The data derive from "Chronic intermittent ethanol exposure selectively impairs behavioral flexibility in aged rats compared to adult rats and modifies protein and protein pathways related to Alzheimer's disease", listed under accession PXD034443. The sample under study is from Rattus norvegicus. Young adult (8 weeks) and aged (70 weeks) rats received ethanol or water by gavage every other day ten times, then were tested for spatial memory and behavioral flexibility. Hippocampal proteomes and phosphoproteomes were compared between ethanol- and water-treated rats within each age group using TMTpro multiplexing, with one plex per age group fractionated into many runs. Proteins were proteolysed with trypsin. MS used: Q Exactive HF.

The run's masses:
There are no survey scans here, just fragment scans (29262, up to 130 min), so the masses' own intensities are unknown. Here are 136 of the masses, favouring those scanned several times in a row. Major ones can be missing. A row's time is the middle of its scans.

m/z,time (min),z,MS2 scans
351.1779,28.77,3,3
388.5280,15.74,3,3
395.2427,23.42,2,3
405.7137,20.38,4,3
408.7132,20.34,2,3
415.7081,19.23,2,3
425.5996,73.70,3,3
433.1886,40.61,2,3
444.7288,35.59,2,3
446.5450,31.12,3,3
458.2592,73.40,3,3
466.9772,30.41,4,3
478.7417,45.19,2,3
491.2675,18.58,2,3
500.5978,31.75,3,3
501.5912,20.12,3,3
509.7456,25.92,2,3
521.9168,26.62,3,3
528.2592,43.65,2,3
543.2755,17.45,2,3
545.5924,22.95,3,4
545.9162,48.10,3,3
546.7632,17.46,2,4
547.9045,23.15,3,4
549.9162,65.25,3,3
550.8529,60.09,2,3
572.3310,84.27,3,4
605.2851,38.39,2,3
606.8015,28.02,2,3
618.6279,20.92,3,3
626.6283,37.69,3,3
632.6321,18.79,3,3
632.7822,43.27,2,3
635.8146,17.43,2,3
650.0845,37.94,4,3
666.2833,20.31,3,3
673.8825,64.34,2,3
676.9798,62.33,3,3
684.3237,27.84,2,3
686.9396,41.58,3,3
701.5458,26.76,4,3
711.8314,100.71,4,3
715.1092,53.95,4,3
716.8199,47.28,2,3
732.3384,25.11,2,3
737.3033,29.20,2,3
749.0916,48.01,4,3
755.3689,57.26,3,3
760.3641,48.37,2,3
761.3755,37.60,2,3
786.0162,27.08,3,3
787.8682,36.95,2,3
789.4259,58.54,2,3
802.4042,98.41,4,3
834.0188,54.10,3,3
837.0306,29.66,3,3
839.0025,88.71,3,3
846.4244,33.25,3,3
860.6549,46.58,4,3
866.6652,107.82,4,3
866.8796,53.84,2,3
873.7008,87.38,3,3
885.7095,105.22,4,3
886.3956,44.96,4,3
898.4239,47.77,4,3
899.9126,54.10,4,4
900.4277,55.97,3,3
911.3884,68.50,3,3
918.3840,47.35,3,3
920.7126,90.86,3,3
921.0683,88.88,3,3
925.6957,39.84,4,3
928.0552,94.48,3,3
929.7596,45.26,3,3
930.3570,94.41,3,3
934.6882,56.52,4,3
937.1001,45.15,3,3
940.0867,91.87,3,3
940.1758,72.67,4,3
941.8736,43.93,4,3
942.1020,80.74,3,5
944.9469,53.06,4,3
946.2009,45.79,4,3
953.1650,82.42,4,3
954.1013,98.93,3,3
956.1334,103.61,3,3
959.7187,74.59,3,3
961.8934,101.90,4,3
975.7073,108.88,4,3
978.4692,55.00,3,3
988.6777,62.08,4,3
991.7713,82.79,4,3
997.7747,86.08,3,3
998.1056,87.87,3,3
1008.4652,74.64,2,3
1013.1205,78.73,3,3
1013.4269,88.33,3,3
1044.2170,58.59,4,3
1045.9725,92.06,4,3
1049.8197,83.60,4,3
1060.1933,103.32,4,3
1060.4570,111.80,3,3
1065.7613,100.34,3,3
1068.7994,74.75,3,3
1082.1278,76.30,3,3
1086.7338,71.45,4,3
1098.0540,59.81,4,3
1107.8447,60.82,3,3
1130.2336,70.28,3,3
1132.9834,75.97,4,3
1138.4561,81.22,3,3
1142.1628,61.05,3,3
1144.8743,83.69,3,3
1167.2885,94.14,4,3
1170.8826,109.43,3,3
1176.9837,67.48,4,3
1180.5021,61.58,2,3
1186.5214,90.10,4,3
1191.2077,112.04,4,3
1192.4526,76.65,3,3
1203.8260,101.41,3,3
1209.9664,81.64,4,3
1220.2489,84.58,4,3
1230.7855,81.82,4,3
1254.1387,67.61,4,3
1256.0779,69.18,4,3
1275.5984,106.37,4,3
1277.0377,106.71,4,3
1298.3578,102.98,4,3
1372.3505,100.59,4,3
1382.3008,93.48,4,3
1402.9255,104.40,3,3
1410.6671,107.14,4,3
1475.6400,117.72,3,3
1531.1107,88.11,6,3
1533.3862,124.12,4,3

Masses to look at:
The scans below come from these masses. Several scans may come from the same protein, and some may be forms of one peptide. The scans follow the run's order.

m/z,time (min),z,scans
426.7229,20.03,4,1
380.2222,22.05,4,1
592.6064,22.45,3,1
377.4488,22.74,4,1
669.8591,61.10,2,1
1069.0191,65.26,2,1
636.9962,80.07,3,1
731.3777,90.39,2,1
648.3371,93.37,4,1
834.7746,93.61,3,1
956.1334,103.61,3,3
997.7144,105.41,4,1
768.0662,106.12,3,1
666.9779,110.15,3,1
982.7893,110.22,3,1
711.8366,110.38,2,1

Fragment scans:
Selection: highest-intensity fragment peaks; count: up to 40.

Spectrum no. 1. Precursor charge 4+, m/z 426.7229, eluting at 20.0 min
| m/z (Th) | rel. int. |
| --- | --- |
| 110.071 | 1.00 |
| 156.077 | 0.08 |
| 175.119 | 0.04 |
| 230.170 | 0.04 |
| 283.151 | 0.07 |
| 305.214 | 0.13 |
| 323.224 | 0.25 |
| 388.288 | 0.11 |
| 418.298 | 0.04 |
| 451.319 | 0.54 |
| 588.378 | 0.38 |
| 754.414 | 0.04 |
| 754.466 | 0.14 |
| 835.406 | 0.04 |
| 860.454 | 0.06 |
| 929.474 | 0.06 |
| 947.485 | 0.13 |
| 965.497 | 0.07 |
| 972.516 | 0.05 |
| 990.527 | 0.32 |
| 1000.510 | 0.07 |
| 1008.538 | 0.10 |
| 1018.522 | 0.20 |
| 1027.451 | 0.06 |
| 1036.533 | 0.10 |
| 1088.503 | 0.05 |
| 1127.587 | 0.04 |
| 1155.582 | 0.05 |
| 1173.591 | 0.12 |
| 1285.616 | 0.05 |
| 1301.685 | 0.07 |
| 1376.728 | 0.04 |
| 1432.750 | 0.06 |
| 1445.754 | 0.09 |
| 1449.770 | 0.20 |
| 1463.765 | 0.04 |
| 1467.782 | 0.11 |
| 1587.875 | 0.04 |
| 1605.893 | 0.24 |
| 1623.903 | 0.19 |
Fragment ions: 110.071 [immonium H], 305.214 [whole tag], 451.319 [y1], 588.378 [y2], 860.454 [b6-H3PO4], 947.485 [b7-H3PO4], 1018.522 [b8-H3PO4], 1027.451 [b7-H2O], 1155.582 [b9-H3PO4]
Possible sequences:
1. [TMTpro]-RGS[Phospho]GSESAHK[TMTpro] 0.40
2. [TMTpro]-RGSGS[Phospho]ESAHK[TMTpro] 0.40
3. [TMTpro]-RGSGSES[Phospho]AHK[TMTpro] 0.10
Source protein: Regulator of G-protein signaling 7-binding protein (Rgs7bp, Q5FVH8)

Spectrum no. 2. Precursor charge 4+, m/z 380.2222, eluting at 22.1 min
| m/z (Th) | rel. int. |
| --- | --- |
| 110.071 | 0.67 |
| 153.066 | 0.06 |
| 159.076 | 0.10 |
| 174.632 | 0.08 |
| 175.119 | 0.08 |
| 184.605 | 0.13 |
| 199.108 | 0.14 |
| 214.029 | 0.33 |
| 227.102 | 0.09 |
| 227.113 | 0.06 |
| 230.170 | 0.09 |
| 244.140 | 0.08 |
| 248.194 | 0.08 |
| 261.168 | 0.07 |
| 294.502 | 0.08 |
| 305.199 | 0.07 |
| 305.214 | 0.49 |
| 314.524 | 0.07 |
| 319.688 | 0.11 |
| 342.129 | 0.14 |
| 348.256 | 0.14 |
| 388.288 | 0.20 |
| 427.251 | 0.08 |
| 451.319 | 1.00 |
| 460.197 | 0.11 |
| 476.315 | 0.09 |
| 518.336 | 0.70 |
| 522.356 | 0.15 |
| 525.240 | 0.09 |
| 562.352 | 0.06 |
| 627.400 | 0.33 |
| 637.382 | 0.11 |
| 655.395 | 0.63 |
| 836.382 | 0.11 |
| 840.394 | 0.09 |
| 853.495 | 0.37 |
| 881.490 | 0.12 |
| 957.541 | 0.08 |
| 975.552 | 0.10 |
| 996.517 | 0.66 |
Fragment ions: 110.071 [immonium H], 199.108 [int PE-CO], 227.102 [int PE], 294.502 [b5 3+], 305.214 [whole tag], 319.688 [b3-NH3 2+], 342.129 [int PED], 451.319 [y1], 518.336 [b2], 522.356 [y2], 627.400 [a3], 637.382 [y3], 655.395 [b3], 853.495 [a5], 881.490 [b5], 996.517 [b6]
Possible sequences:
1. [TMTpro]-GRHPEDAK[TMTpro] 0.98
Source protein: SH3 and multiple ankyrin repeat domains protein 1 (Shank1, Q9WV48)

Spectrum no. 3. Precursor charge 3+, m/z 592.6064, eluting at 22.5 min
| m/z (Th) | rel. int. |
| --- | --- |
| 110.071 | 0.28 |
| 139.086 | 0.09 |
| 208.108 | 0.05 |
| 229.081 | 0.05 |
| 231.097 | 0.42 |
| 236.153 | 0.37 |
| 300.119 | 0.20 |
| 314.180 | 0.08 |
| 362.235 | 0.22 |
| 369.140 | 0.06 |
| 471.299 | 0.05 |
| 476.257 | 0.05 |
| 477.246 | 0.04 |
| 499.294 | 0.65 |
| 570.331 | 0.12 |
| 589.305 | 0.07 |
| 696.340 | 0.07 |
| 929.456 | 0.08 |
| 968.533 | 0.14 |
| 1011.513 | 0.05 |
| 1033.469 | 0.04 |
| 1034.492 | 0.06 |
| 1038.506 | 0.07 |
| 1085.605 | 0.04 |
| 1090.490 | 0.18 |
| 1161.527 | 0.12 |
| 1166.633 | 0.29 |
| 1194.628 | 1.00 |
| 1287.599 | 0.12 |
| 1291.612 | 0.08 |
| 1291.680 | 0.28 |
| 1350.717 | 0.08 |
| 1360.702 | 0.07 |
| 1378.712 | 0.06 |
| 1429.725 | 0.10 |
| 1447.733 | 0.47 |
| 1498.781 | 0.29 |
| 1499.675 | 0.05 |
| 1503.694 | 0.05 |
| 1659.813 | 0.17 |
Fragment ions: 110.071 [immonium H], 231.097 [y2], 300.119 [y3-H3PO4], 314.180 [b4 2+], 362.235 [b1], 471.299 [a2], 476.257 [b7-NH3 2+], 499.294 [b2], 570.331 [b3], 589.305 [b9-NH3 2+], 968.533 [b7], 1166.633 [a9], 1194.628 [b9], 1291.680 [b10], 1350.717 [a11], 1360.702 [b11-H2O], 1378.712 [b11], 1447.733 [b12-H3PO4]
Possible sequences:
1. [TMTpro]-GHAGGQRPEPSS[Phospho]PD 0.95
Source protein: GTP-binding protein REM 2 (Rem2, Q9WTY2)

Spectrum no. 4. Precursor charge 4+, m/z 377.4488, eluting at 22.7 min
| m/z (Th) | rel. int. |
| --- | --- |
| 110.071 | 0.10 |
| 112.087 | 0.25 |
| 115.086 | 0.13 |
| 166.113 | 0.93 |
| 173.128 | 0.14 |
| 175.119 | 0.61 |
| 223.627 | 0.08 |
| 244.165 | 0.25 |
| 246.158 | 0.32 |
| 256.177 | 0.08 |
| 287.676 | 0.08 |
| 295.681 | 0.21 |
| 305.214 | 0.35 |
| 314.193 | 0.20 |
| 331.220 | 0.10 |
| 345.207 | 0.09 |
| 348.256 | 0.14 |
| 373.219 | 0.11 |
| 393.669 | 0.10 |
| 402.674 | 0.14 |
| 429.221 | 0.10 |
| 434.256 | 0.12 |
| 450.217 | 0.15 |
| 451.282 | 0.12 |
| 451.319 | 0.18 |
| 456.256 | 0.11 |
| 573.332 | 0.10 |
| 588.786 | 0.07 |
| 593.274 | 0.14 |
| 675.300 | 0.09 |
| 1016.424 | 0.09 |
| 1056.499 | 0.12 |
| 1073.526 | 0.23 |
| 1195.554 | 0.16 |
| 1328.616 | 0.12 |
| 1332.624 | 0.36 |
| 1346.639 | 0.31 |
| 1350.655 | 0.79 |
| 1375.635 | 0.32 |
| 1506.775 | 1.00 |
Fragment ions: 112.087 [immonium R-NH3], 166.113 [y2 2+], 175.119 [y1], 305.214 [whole tag], 314.193 [y2-NH3], 331.220 [y2], 434.256 [b1], 1056.499 [y9-NH3], 1073.526 [y9], 1506.775 [p]
Possible sequences:
1. [TMTpro]-EGGWQNEARR 0.35
2. anything else 0.65
Source protein: SH3 and multiple ankyrin repeat domains protein 1 (Shank1, Q9WV48), if the peptide is right

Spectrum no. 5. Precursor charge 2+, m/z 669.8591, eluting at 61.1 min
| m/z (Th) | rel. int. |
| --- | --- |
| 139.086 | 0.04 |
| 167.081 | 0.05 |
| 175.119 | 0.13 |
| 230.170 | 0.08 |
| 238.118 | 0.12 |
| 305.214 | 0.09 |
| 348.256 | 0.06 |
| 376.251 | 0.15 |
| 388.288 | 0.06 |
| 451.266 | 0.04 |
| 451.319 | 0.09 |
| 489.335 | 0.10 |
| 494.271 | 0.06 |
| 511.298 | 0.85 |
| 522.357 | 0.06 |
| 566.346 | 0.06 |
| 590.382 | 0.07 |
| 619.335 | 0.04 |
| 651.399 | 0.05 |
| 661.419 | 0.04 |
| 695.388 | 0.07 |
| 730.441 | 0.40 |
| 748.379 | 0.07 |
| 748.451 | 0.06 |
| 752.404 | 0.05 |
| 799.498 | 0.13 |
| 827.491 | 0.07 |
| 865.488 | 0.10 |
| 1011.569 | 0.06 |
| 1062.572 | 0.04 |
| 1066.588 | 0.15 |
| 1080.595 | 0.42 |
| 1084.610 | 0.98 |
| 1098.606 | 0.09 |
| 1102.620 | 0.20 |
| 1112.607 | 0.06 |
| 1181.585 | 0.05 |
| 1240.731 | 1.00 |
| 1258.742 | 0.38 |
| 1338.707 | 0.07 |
Fragment ions: 175.119 [y1], 305.214 [whole tag], 348.256 [a1], 376.251 [b1], 489.335 [b2], 494.271 [y5-NH3], 511.298 [y5], 590.382 [b3], 661.419 [b4], 730.441 [b5-H3PO4], 752.404 [y8-H3PO4], 827.491 [b6-H3PO4], 865.488 [y9-H3PO4], 1338.707 [p]
Possible sequences:
1. [TMTpro]-ALTAS[Phospho]PPAAR 0.99
Source protein: SH3 and multiple ankyrin repeat domains protein 1 (Shank1, Q9WV48)

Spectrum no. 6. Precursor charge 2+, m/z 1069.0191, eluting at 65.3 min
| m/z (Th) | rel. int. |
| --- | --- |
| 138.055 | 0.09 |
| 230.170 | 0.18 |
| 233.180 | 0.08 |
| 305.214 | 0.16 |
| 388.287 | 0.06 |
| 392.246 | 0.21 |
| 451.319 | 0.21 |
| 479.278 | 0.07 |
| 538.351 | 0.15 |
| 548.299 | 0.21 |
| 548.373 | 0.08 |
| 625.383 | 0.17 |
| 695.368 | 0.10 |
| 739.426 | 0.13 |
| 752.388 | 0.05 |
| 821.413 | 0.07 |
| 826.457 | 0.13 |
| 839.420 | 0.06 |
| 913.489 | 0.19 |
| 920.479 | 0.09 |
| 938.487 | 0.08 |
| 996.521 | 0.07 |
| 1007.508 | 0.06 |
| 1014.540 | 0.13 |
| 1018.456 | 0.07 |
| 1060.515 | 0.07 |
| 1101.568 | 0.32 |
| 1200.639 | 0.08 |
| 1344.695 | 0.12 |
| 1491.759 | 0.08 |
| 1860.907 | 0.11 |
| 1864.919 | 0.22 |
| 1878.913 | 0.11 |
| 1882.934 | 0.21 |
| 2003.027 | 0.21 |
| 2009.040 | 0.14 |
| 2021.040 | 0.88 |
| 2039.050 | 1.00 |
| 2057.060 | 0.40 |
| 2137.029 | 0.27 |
Fragment ions: 305.214 [whole tag], 392.246 [b1], 451.319 [y1], 479.278 [b2], 538.351 [y2], 548.299 [b3-H3PO4], 625.383 [y3], 695.368 [b4-H3PO4], 739.426 [y4], 752.388 [b5-H3PO4], 826.457 [y5], 839.420 [b6-H3PO4], 913.489 [y6], 938.487 [b7-H3PO4], 996.521 [y7-H2O], 1014.540 [y7], 1018.456 [b7-H2O], 1101.568 [y8], 1200.639 [y9], 1344.695 [y11], 1491.759 [y12], 2137.029 [p]
Possible sequences:
1. [TMTpro]-SSS[Phospho]FGSVSTSSNSSK[TMTpro] 0.98
Source protein: Sorting nexin-16 (Snx16, P57769)

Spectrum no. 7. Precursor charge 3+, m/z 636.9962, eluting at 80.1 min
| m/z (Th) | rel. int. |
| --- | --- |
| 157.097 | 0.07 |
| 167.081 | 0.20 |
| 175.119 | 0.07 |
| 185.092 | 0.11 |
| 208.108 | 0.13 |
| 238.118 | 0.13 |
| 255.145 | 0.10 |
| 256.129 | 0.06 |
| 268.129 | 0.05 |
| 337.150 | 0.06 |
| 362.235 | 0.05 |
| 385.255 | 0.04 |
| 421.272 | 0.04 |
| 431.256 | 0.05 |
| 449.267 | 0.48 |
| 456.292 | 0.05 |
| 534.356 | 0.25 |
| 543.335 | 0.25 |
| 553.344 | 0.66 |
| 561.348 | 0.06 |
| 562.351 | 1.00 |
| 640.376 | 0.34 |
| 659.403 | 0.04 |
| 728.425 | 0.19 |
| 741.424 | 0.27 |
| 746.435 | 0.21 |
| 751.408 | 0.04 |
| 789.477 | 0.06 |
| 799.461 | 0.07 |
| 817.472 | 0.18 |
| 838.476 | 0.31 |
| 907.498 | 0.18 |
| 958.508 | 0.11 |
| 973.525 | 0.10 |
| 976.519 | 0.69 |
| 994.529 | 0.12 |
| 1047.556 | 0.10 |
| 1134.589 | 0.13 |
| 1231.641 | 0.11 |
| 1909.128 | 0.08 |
Fragment ions: 157.097 [int PS-CO], 167.081 [int PS-H2O], 175.119 [y1], 185.092 [int PS], 238.118 [int PSA-H2O], 255.145 [y2-NH3], 256.129 [int PSA], 362.235 [b1], 385.255 [y3], 421.272 [a2], 431.256 [b2-H2O], 449.267 [b2], 456.292 [y4], 534.356 [a3], 553.344 [y5], 562.351 [b3], 640.376 [y6], 659.403 [b4], 728.425 [b5-H2O], 741.424 [y7], 746.435 [b5], 789.477 [a6], 799.461 [b6-H2O], 817.472 [b6], 838.476 [y8], 907.498 [y9-H3PO4], 973.525 [b8-H3PO4], 994.529 [y10-H3PO4]
Possible sequences:
1. [TMTpro]-GSIPSASS[Phospho]PTSPALPR 0.95
Source protein: SH3 and multiple ankyrin repeat domains protein 1 (Shank1, Q9WV48)

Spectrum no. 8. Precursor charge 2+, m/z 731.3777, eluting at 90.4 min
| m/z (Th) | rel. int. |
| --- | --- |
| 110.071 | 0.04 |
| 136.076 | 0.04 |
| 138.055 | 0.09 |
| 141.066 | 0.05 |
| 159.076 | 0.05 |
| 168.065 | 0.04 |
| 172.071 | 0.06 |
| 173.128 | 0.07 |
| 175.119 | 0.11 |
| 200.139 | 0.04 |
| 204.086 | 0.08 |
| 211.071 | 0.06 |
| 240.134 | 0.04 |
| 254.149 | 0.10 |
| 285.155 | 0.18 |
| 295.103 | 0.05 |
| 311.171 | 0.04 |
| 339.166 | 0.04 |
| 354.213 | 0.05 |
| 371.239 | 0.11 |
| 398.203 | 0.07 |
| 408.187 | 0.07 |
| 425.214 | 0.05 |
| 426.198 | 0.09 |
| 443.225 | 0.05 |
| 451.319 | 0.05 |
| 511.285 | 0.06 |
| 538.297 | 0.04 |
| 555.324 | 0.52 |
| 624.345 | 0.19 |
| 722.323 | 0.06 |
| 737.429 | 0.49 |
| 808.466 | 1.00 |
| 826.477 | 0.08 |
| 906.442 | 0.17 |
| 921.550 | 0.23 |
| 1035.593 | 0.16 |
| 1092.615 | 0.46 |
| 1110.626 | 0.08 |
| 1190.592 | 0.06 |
Fragment ions: no ion series assigned
Possible sequences: no confident match

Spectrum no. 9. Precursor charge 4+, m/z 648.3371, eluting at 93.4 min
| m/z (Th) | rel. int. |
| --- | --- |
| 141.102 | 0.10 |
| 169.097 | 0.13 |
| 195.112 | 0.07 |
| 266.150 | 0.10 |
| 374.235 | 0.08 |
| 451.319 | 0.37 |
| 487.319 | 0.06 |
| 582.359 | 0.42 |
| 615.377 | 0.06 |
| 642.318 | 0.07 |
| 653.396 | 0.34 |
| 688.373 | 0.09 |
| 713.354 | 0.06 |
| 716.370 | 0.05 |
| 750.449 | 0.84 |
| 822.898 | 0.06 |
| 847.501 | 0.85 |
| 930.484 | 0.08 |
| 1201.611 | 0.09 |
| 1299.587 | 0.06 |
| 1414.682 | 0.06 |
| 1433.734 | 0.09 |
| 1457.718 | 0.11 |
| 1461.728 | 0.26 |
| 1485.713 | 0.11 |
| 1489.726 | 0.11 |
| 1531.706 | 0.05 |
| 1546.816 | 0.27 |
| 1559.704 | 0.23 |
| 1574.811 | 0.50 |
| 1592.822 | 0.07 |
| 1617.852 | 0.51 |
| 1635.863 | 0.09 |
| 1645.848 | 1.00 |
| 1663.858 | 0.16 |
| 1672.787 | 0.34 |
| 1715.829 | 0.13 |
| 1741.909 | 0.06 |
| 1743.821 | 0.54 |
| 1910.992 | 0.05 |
Fragment ions: 141.102 [int AP-CO], 169.097 [int AP], 195.112 [int PP], 266.150 [int APP], 451.319 [y1], 487.319 [b2-H3PO4], 582.359 [y2], 615.377 [b4-H3PO4], 642.318 [b3], 653.396 [y3], 713.354 [b4], 750.449 [y4], 847.501 [y5], 930.484 [b7-H3PO4], 1201.611 [b9-H3PO4], 1299.587 [b9], 1461.728 [b11-H3PO4], 1531.706 [a11], 1559.704 [b11], 1574.811 [b12-H3PO4], 1645.848 [b13-H3PO4], 1672.787 [b12], 1715.829 [a13], 1743.821 [b13], 1910.992 [b16-H3PO4]
Possible sequences:
1. [TMTpro]-S[Phospho]IGAAEDDRPYLAPPAMK[TMTpro] 0.99
Source protein: SH3 and multiple ankyrin repeat domains protein 1 (Shank1, Q9WV48)

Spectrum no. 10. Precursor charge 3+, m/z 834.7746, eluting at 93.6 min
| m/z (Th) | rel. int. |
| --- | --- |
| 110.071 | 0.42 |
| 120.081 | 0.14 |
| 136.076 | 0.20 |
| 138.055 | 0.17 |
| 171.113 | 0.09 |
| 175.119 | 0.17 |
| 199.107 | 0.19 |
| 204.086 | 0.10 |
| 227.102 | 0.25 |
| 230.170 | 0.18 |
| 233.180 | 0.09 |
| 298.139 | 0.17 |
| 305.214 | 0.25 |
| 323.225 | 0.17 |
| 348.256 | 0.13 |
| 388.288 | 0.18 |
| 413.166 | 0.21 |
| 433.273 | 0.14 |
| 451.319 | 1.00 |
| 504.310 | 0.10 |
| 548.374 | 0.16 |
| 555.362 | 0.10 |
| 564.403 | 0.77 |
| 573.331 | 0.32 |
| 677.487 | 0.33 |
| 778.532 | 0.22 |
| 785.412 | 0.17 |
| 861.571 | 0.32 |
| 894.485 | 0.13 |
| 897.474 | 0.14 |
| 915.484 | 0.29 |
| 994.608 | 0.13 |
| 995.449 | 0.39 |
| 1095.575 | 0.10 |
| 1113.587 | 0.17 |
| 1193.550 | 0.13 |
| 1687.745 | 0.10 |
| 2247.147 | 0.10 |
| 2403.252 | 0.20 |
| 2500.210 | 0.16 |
Fragment ions: 171.113 [int TP-CO], 199.107 [int TP], 227.102 [int PE], 298.139 [int PEA], 305.214 [whole tag], 413.166 [int PEAD], 433.273 [b1], 451.319 [y1], 504.310 [b2], 564.403 [y2], 573.331 [b3-H3PO4], 677.487 [y3], 778.532 [y4], 861.571 [y5-H2O], 915.484 [b7-H3PO4], 994.608 [y6], 995.449 [b7-H2O], 1113.587 [b9-H3PO4], 1193.550 [b9-H2O]
Possible sequences:
1. [TMTpro]-QAS[Phospho]PSGTPTPEADTTLLK[TMTpro] 0.95
Source protein: GTP-binding protein REM 2 (Rem2, Q9WTY2)

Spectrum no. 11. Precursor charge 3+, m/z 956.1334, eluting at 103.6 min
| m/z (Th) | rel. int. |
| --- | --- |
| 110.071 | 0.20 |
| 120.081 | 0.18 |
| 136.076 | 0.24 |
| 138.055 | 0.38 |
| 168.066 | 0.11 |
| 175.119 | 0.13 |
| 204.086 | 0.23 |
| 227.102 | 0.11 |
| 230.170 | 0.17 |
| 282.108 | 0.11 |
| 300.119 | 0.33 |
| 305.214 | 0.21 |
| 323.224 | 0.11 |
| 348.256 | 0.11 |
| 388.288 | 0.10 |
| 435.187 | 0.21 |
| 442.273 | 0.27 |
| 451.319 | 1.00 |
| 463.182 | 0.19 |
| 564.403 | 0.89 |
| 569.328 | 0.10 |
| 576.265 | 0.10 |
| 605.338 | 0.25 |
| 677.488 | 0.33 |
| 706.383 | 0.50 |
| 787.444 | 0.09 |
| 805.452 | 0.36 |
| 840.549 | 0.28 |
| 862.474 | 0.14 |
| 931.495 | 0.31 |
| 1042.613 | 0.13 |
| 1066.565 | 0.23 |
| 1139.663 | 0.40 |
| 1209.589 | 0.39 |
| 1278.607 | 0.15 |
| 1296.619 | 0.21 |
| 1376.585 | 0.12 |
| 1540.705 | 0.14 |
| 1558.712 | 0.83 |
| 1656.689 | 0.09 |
Fragment ions: 110.071 [immonium H], 120.081 [immonium F], 136.076 [immonium Y], 282.108 [int PSD-H2O], 300.119 [int PSD], 305.214 [whole tag], 442.273 [b1], 451.319 [y1], 463.182 [int PSDY], 564.403 [y2], 576.265 [int PSDYI], 605.338 [b2], 677.488 [y3], 706.383 [b3], 787.444 [b4-H2O], 805.452 [b4], 840.549 [y4], 862.474 [b5], 931.495 [b6-H3PO4], 1042.613 [y6], 1139.663 [y7], 1209.589 [b8-H3PO4], 1296.619 [b9-H3PO4], 1376.585 [b9-H2O], 1558.712 [b11-H3PO4], 1656.689 [b11]
Possible sequences:
1. [TMTpro]-HYTVGS[Phospho]YDSFDAPSDYIIK[TMTpro] 0.90
2. [TMTpro]-HYTVGSYDS[Phospho]FDAPSDYIIK[TMTpro] 0.10
Source protein: a variant or close relative of SH3 and multiple ankyrin repeat domains protein 1 (Shank1, Q9WV48)

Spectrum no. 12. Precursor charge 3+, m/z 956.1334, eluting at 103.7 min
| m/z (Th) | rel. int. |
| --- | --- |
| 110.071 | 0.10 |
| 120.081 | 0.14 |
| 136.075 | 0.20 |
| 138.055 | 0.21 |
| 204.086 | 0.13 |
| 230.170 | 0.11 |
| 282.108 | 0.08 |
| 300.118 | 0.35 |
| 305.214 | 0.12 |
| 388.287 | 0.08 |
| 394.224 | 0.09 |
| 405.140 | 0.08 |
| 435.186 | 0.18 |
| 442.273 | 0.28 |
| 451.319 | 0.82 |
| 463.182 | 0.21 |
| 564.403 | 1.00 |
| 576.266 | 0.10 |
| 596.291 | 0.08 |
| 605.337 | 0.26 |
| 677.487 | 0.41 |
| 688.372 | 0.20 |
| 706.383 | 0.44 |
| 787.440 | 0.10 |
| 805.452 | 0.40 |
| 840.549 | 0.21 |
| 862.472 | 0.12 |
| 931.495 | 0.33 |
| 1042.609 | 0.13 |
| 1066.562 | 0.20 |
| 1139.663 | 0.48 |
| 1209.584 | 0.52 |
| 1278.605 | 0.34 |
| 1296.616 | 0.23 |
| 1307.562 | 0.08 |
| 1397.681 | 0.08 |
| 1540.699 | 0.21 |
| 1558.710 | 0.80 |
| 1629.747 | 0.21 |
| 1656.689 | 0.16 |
The same precursor as scan 11 and at about the same time. Shared peaks include that scan's b5, b11, y1, y2, y3, y4, y6 and y7.
Fragment ions: 110.071 [immonium H], 120.081 [immonium F], 136.075 [immonium Y], 282.108 [int PSD-H2O], 300.118 [int PSD], 305.214 [whole tag], 394.224 [b4-H2O 2+], 442.273 [b1], 451.319 [y1], 463.182 [int PSDY], 564.403 [y2], 576.266 [int PSDYI], 605.337 [b2], 677.487 [y3], 688.372 [b3-H2O], 706.383 [b3], 787.440 [b4-H2O], 805.452 [b4], 840.549 [y4], 862.472 [b5], 931.495 [b6-H3PO4], 1042.609 [y6], 1139.663 [y7], 1209.584 [b8-H3PO4], 1296.616 [b9-H3PO4], 1307.562 [b8], 1558.710 [b11-H3PO4], 1629.747 [b12-H3PO4], 1656.689 [b11]
Possible sequences:
1. [TMTpro]-HYTVGS[Phospho]YDSFDAPSDYIIK[TMTpro] 0.95
Source protein: a variant or close relative of SH3 and multiple ankyrin repeat domains protein 1 (Shank1, Q9WV48)

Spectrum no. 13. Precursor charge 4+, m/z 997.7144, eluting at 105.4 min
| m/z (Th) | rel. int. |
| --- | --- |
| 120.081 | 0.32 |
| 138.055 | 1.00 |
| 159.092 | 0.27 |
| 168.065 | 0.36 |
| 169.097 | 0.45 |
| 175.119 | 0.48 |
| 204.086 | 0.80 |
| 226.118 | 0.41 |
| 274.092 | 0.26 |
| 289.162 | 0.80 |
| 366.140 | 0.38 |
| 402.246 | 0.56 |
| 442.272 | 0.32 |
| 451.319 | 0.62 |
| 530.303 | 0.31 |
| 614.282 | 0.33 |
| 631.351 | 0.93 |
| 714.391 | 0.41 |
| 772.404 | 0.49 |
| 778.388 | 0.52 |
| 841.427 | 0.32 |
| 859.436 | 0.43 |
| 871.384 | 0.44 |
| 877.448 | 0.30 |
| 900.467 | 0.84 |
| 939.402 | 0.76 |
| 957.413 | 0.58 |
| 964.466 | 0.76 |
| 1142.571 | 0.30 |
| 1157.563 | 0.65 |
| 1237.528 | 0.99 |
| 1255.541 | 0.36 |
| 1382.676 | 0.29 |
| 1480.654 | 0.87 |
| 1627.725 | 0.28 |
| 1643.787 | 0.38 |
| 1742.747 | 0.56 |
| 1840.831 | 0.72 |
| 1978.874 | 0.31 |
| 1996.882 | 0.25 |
Fragment ions: 120.081 [immonium F], 159.092 [immonium W], 169.097 [int PA], 175.119 [y1], 226.118 [int PQ], 289.162 [y2], 402.246 [y3], 442.272 [b1], 530.303 [y4], 631.351 [y5], 714.391 [y6-CH4SO], 772.404 [b4-H3PO4], 778.388 [y6], 859.436 [b5-H3PO4], 871.384 [b12 2+], 900.467 [y7-CH4SO], 939.402 [b5-H2O], 957.413 [b5], 964.466 [y7], 1142.571 [y9-CH4SO], 1157.563 [b8-H3PO4], 1237.528 [b8-H2O], 1255.541 [b8], 1382.676 [b10-H3PO4], 1480.654 [b10], 1627.725 [b11], 1643.787 [b12-H3PO4], 1840.831 [b13], 1996.882 [b15-H2O]
Possible sequences:
1. [TMTpro]-HNS[Phospho]FSPNSPQFNVSSPALLEEDNQWM[Oxidation]TQINR 0.75
2. [TMTpro]-HNSFS[Phospho]PNSPQFNVSSPALLEEDNQWM[Oxidation]TQINR 0.15
3. [TMTpro]-HNSFSPNS[Phospho]PQFNVSSPALLEEDNQWM[Oxidation]TQINR 0.10
Source protein: N-terminal EF-hand calcium-binding protein 1 (Necab1, Q9ESB5)

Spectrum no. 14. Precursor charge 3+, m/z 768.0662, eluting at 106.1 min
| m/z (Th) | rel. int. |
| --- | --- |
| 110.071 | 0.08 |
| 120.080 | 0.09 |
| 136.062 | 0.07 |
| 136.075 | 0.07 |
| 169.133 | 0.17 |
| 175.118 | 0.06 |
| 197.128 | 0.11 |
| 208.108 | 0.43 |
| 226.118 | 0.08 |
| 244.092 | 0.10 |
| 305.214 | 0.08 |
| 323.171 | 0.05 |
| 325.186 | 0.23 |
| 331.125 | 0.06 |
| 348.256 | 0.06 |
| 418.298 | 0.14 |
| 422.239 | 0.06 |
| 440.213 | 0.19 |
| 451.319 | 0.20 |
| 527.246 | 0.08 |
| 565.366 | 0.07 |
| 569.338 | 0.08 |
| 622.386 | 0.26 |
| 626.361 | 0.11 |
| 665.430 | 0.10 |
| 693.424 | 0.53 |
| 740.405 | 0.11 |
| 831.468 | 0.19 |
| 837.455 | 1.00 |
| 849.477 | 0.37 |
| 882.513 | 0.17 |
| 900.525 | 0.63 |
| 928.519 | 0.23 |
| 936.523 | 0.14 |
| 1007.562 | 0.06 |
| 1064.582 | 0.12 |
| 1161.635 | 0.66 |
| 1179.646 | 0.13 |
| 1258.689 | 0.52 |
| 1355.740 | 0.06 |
Fragment ions: 120.080 [immonium F], 169.133 [int VP-CO], 175.118 [y1], 197.128 [int VP], 226.118 [int PGA], 305.214 [whole tag], 323.171 [int PPGA], 325.186 [int PGAV], 418.298 [b1], 422.239 [int PPGAV], 565.366 [b2], 569.338 [y5], 622.386 [b3], 626.361 [y6], 665.430 [a4], 693.424 [b4], 740.405 [y7], 837.455 [y8], 849.477 [b6-H3PO4], 936.523 [y9], 1007.562 [y10], 1064.582 [y11], 1161.635 [y12], 1258.689 [y13], 1355.740 [y14]
Possible sequences:
1. [TMTpro]-LFGASS[Phospho]PPPGAVPNGPPLSR 0.80
2. [TMTpro]-LFGAS[Phospho]SPPPGAVPNGPPLSR 0.20
Source protein: Transmembrane protein 151A (Tmem151a, M0RAG0)

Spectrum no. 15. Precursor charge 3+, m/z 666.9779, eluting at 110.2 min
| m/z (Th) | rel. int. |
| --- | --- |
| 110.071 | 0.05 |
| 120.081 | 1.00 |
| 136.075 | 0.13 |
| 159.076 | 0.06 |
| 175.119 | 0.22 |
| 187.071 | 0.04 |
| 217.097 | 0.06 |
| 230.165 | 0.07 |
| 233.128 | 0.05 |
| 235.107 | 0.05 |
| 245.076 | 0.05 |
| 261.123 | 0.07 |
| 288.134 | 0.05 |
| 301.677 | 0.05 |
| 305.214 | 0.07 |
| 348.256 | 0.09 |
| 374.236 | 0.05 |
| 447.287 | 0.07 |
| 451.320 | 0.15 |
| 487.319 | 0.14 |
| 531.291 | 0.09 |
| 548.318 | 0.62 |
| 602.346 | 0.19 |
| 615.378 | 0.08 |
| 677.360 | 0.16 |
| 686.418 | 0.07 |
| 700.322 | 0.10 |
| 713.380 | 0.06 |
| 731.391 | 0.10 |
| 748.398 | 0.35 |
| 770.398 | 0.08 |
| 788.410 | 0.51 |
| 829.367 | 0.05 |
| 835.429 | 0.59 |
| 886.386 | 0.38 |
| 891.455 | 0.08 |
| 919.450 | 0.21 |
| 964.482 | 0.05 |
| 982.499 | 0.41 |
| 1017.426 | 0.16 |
Fragment ions: 120.081 [immonium F], 136.075 [immonium Y], 159.076 [int SA], 175.119 [y1], 187.071 [int EG], 217.097 [int FS-H2O], 233.128 [int PY-CO], 235.107 [int FS], 245.076 [int DE], 261.123 [int PY], 305.214 [whole tag], 487.319 [b2-H3PO4], 531.291 [y4-NH3], 548.318 [y4], 602.346 [b3-H3PO4], 677.360 [y5], 700.322 [b3], 731.391 [b4-H3PO4], 748.398 [y6], 788.410 [b5-H3PO4], 829.367 [b4], 835.429 [y7], 886.386 [b5], 919.450 [b6-H3PO4], 964.482 [y8-H2O], 982.499 [y8], 1017.426 [b6]
Possible sequences:
1. [TMTpro]-S[Phospho]IDEGMFSAEPYLR 0.99
Source protein: SH3 and multiple ankyrin repeat domains protein 1 (Shank1, Q9WV48)

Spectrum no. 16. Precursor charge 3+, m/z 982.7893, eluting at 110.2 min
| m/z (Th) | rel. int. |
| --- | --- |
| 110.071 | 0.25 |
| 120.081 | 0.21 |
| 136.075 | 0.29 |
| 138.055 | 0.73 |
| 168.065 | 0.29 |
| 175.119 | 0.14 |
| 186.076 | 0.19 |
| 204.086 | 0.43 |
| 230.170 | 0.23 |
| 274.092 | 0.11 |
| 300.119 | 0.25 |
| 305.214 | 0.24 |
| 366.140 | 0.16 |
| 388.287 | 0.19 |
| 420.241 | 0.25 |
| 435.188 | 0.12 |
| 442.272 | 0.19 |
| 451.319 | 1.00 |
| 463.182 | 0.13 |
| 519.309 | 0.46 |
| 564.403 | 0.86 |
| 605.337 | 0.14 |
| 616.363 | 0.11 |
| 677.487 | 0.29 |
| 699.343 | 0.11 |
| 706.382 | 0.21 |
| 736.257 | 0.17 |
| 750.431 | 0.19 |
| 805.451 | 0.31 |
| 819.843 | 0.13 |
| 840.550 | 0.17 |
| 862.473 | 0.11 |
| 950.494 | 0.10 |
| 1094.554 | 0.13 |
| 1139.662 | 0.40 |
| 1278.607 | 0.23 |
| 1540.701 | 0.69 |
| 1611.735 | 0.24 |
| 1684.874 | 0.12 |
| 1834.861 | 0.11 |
Compared with scan 11, the neutral mass is about 79.97 Da heavier. Shared peaks include that scan's b3, b4, b5, y1, y2, y3, y4 and y7.
Fragment ions: 110.071 [immonium H], 120.081 [immonium F], 136.075 [immonium Y], 300.119 [int PSD], 305.214 [whole tag], 442.272 [b1], 451.319 [y1], 463.182 [int PSDY], 564.403 [y2], 605.337 [b2], 677.487 [y3], 706.382 [b3], 805.451 [b4], 819.843 [b11-H3PO4 2+], 840.550 [y4], 862.473 [b5], 1094.554 [b7-H3PO4], 1139.662 [y7]
Possible sequences:
1. [TMTpro]-HYTVGS[Phospho]YDS[Phospho]FDAPSDYIIK[TMTpro] 0.75
2. [TMTpro]-HYTVGS[Phospho]Y[Phospho]DSFDAPSDYIIK[TMTpro] 0.10
3. [TMTpro]-HYTVGSY[Phospho]DS[Phospho]FDAPSDYIIK[TMTpro] 0.10
Source protein: a variant or close relative of SH3 and multiple ankyrin repeat domains protein 1 (Shank1, Q9WV48)

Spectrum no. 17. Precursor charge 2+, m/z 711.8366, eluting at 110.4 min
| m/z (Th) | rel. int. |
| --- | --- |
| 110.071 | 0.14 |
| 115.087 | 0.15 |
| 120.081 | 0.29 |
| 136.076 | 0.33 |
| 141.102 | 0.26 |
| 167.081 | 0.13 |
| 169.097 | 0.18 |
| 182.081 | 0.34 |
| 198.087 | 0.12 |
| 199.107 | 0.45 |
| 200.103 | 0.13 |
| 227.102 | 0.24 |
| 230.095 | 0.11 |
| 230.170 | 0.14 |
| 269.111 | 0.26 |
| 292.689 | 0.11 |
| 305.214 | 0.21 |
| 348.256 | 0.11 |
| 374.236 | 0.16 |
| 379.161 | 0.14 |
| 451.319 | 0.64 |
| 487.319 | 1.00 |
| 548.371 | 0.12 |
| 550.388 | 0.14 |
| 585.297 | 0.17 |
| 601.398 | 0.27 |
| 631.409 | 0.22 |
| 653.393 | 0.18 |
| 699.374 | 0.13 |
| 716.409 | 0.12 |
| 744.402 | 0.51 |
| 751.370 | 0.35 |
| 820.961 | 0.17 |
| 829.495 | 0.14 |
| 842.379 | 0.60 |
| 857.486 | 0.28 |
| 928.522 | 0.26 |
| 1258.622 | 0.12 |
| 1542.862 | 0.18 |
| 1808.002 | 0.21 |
Fragment ions: no ion series assigned
Possible sequences: unidentified

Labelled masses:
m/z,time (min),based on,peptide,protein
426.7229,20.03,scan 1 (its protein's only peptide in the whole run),[TMTpro]-RGS[Phospho]GSESAHK[TMTpro] (site uncertain),Rgs7bp (rests on one peptide)
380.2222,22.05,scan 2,[TMTpro]-GRHPEDAK[TMTpro],Shank1
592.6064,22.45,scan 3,[TMTpro]-GHAGGQRPEPSS[Phospho]PD,Rem2
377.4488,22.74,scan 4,[TMTpro]-EGGWQNEARR (only a guess),"Shank1, if the peptide is right"
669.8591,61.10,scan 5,[TMTpro]-ALTAS[Phospho]PPAAR,Shank1
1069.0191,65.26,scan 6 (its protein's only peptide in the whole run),[TMTpro]-SSS[Phospho]FGSVSTSSNSSK[TMTpro],Snx16 (rests on one peptide)
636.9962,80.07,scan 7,[TMTpro]-GSIPSASS[Phospho]PTSPALPR,Shank1
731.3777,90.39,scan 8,no label,-
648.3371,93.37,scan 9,[TMTpro]-S[Phospho]IGAAEDDRPYLAPPAMK[TMTpro],Shank1
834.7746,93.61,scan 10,[TMTpro]-QAS[Phospho]PSGTPTPEADTTLLK[TMTpro],Rem2
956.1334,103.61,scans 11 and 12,[TMTpro]-HYTVGS[Phospho]YDSFDAPSDYIIK[TMTpro],a variant or close relative of Shank1
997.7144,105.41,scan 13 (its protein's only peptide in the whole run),[TMTpro]-HNS[Phospho]FSPNSPQFNVSSPALLEEDNQWM[Oxidation]TQINR (site uncertain),Necab1 (rests on one peptide)
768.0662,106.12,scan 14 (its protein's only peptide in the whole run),[TMTpro]-LFGASS[Phospho]PPPGAVPNGPPLSR (site uncertain),Tmem151a (rests on one peptide)
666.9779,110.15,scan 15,[TMTpro]-S[Phospho]IDEGMFSAEPYLR,Shank1
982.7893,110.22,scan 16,[TMTpro]-HYTVGS[Phospho]YDS[Phospho]FDAPSDYIIK[TMTpro] (site uncertain),a variant or close relative of Shank1
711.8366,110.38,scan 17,no label,-

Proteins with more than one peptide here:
- Scans 2, 5, 7, 9, 11, 12, 15 and 16: 6 peptides of SH3 and multiple ankyrin repeat domains protein 1 (Shank1, Q9WV48) or of its close relatives. Scan 4 may belong here too.
- Scans 3 and 10: 2 peptides of GTP-binding protein REM 2 (Rem2, Q9WTY2). These scans cover residues 25-42 and 285-298 of its 341 residues.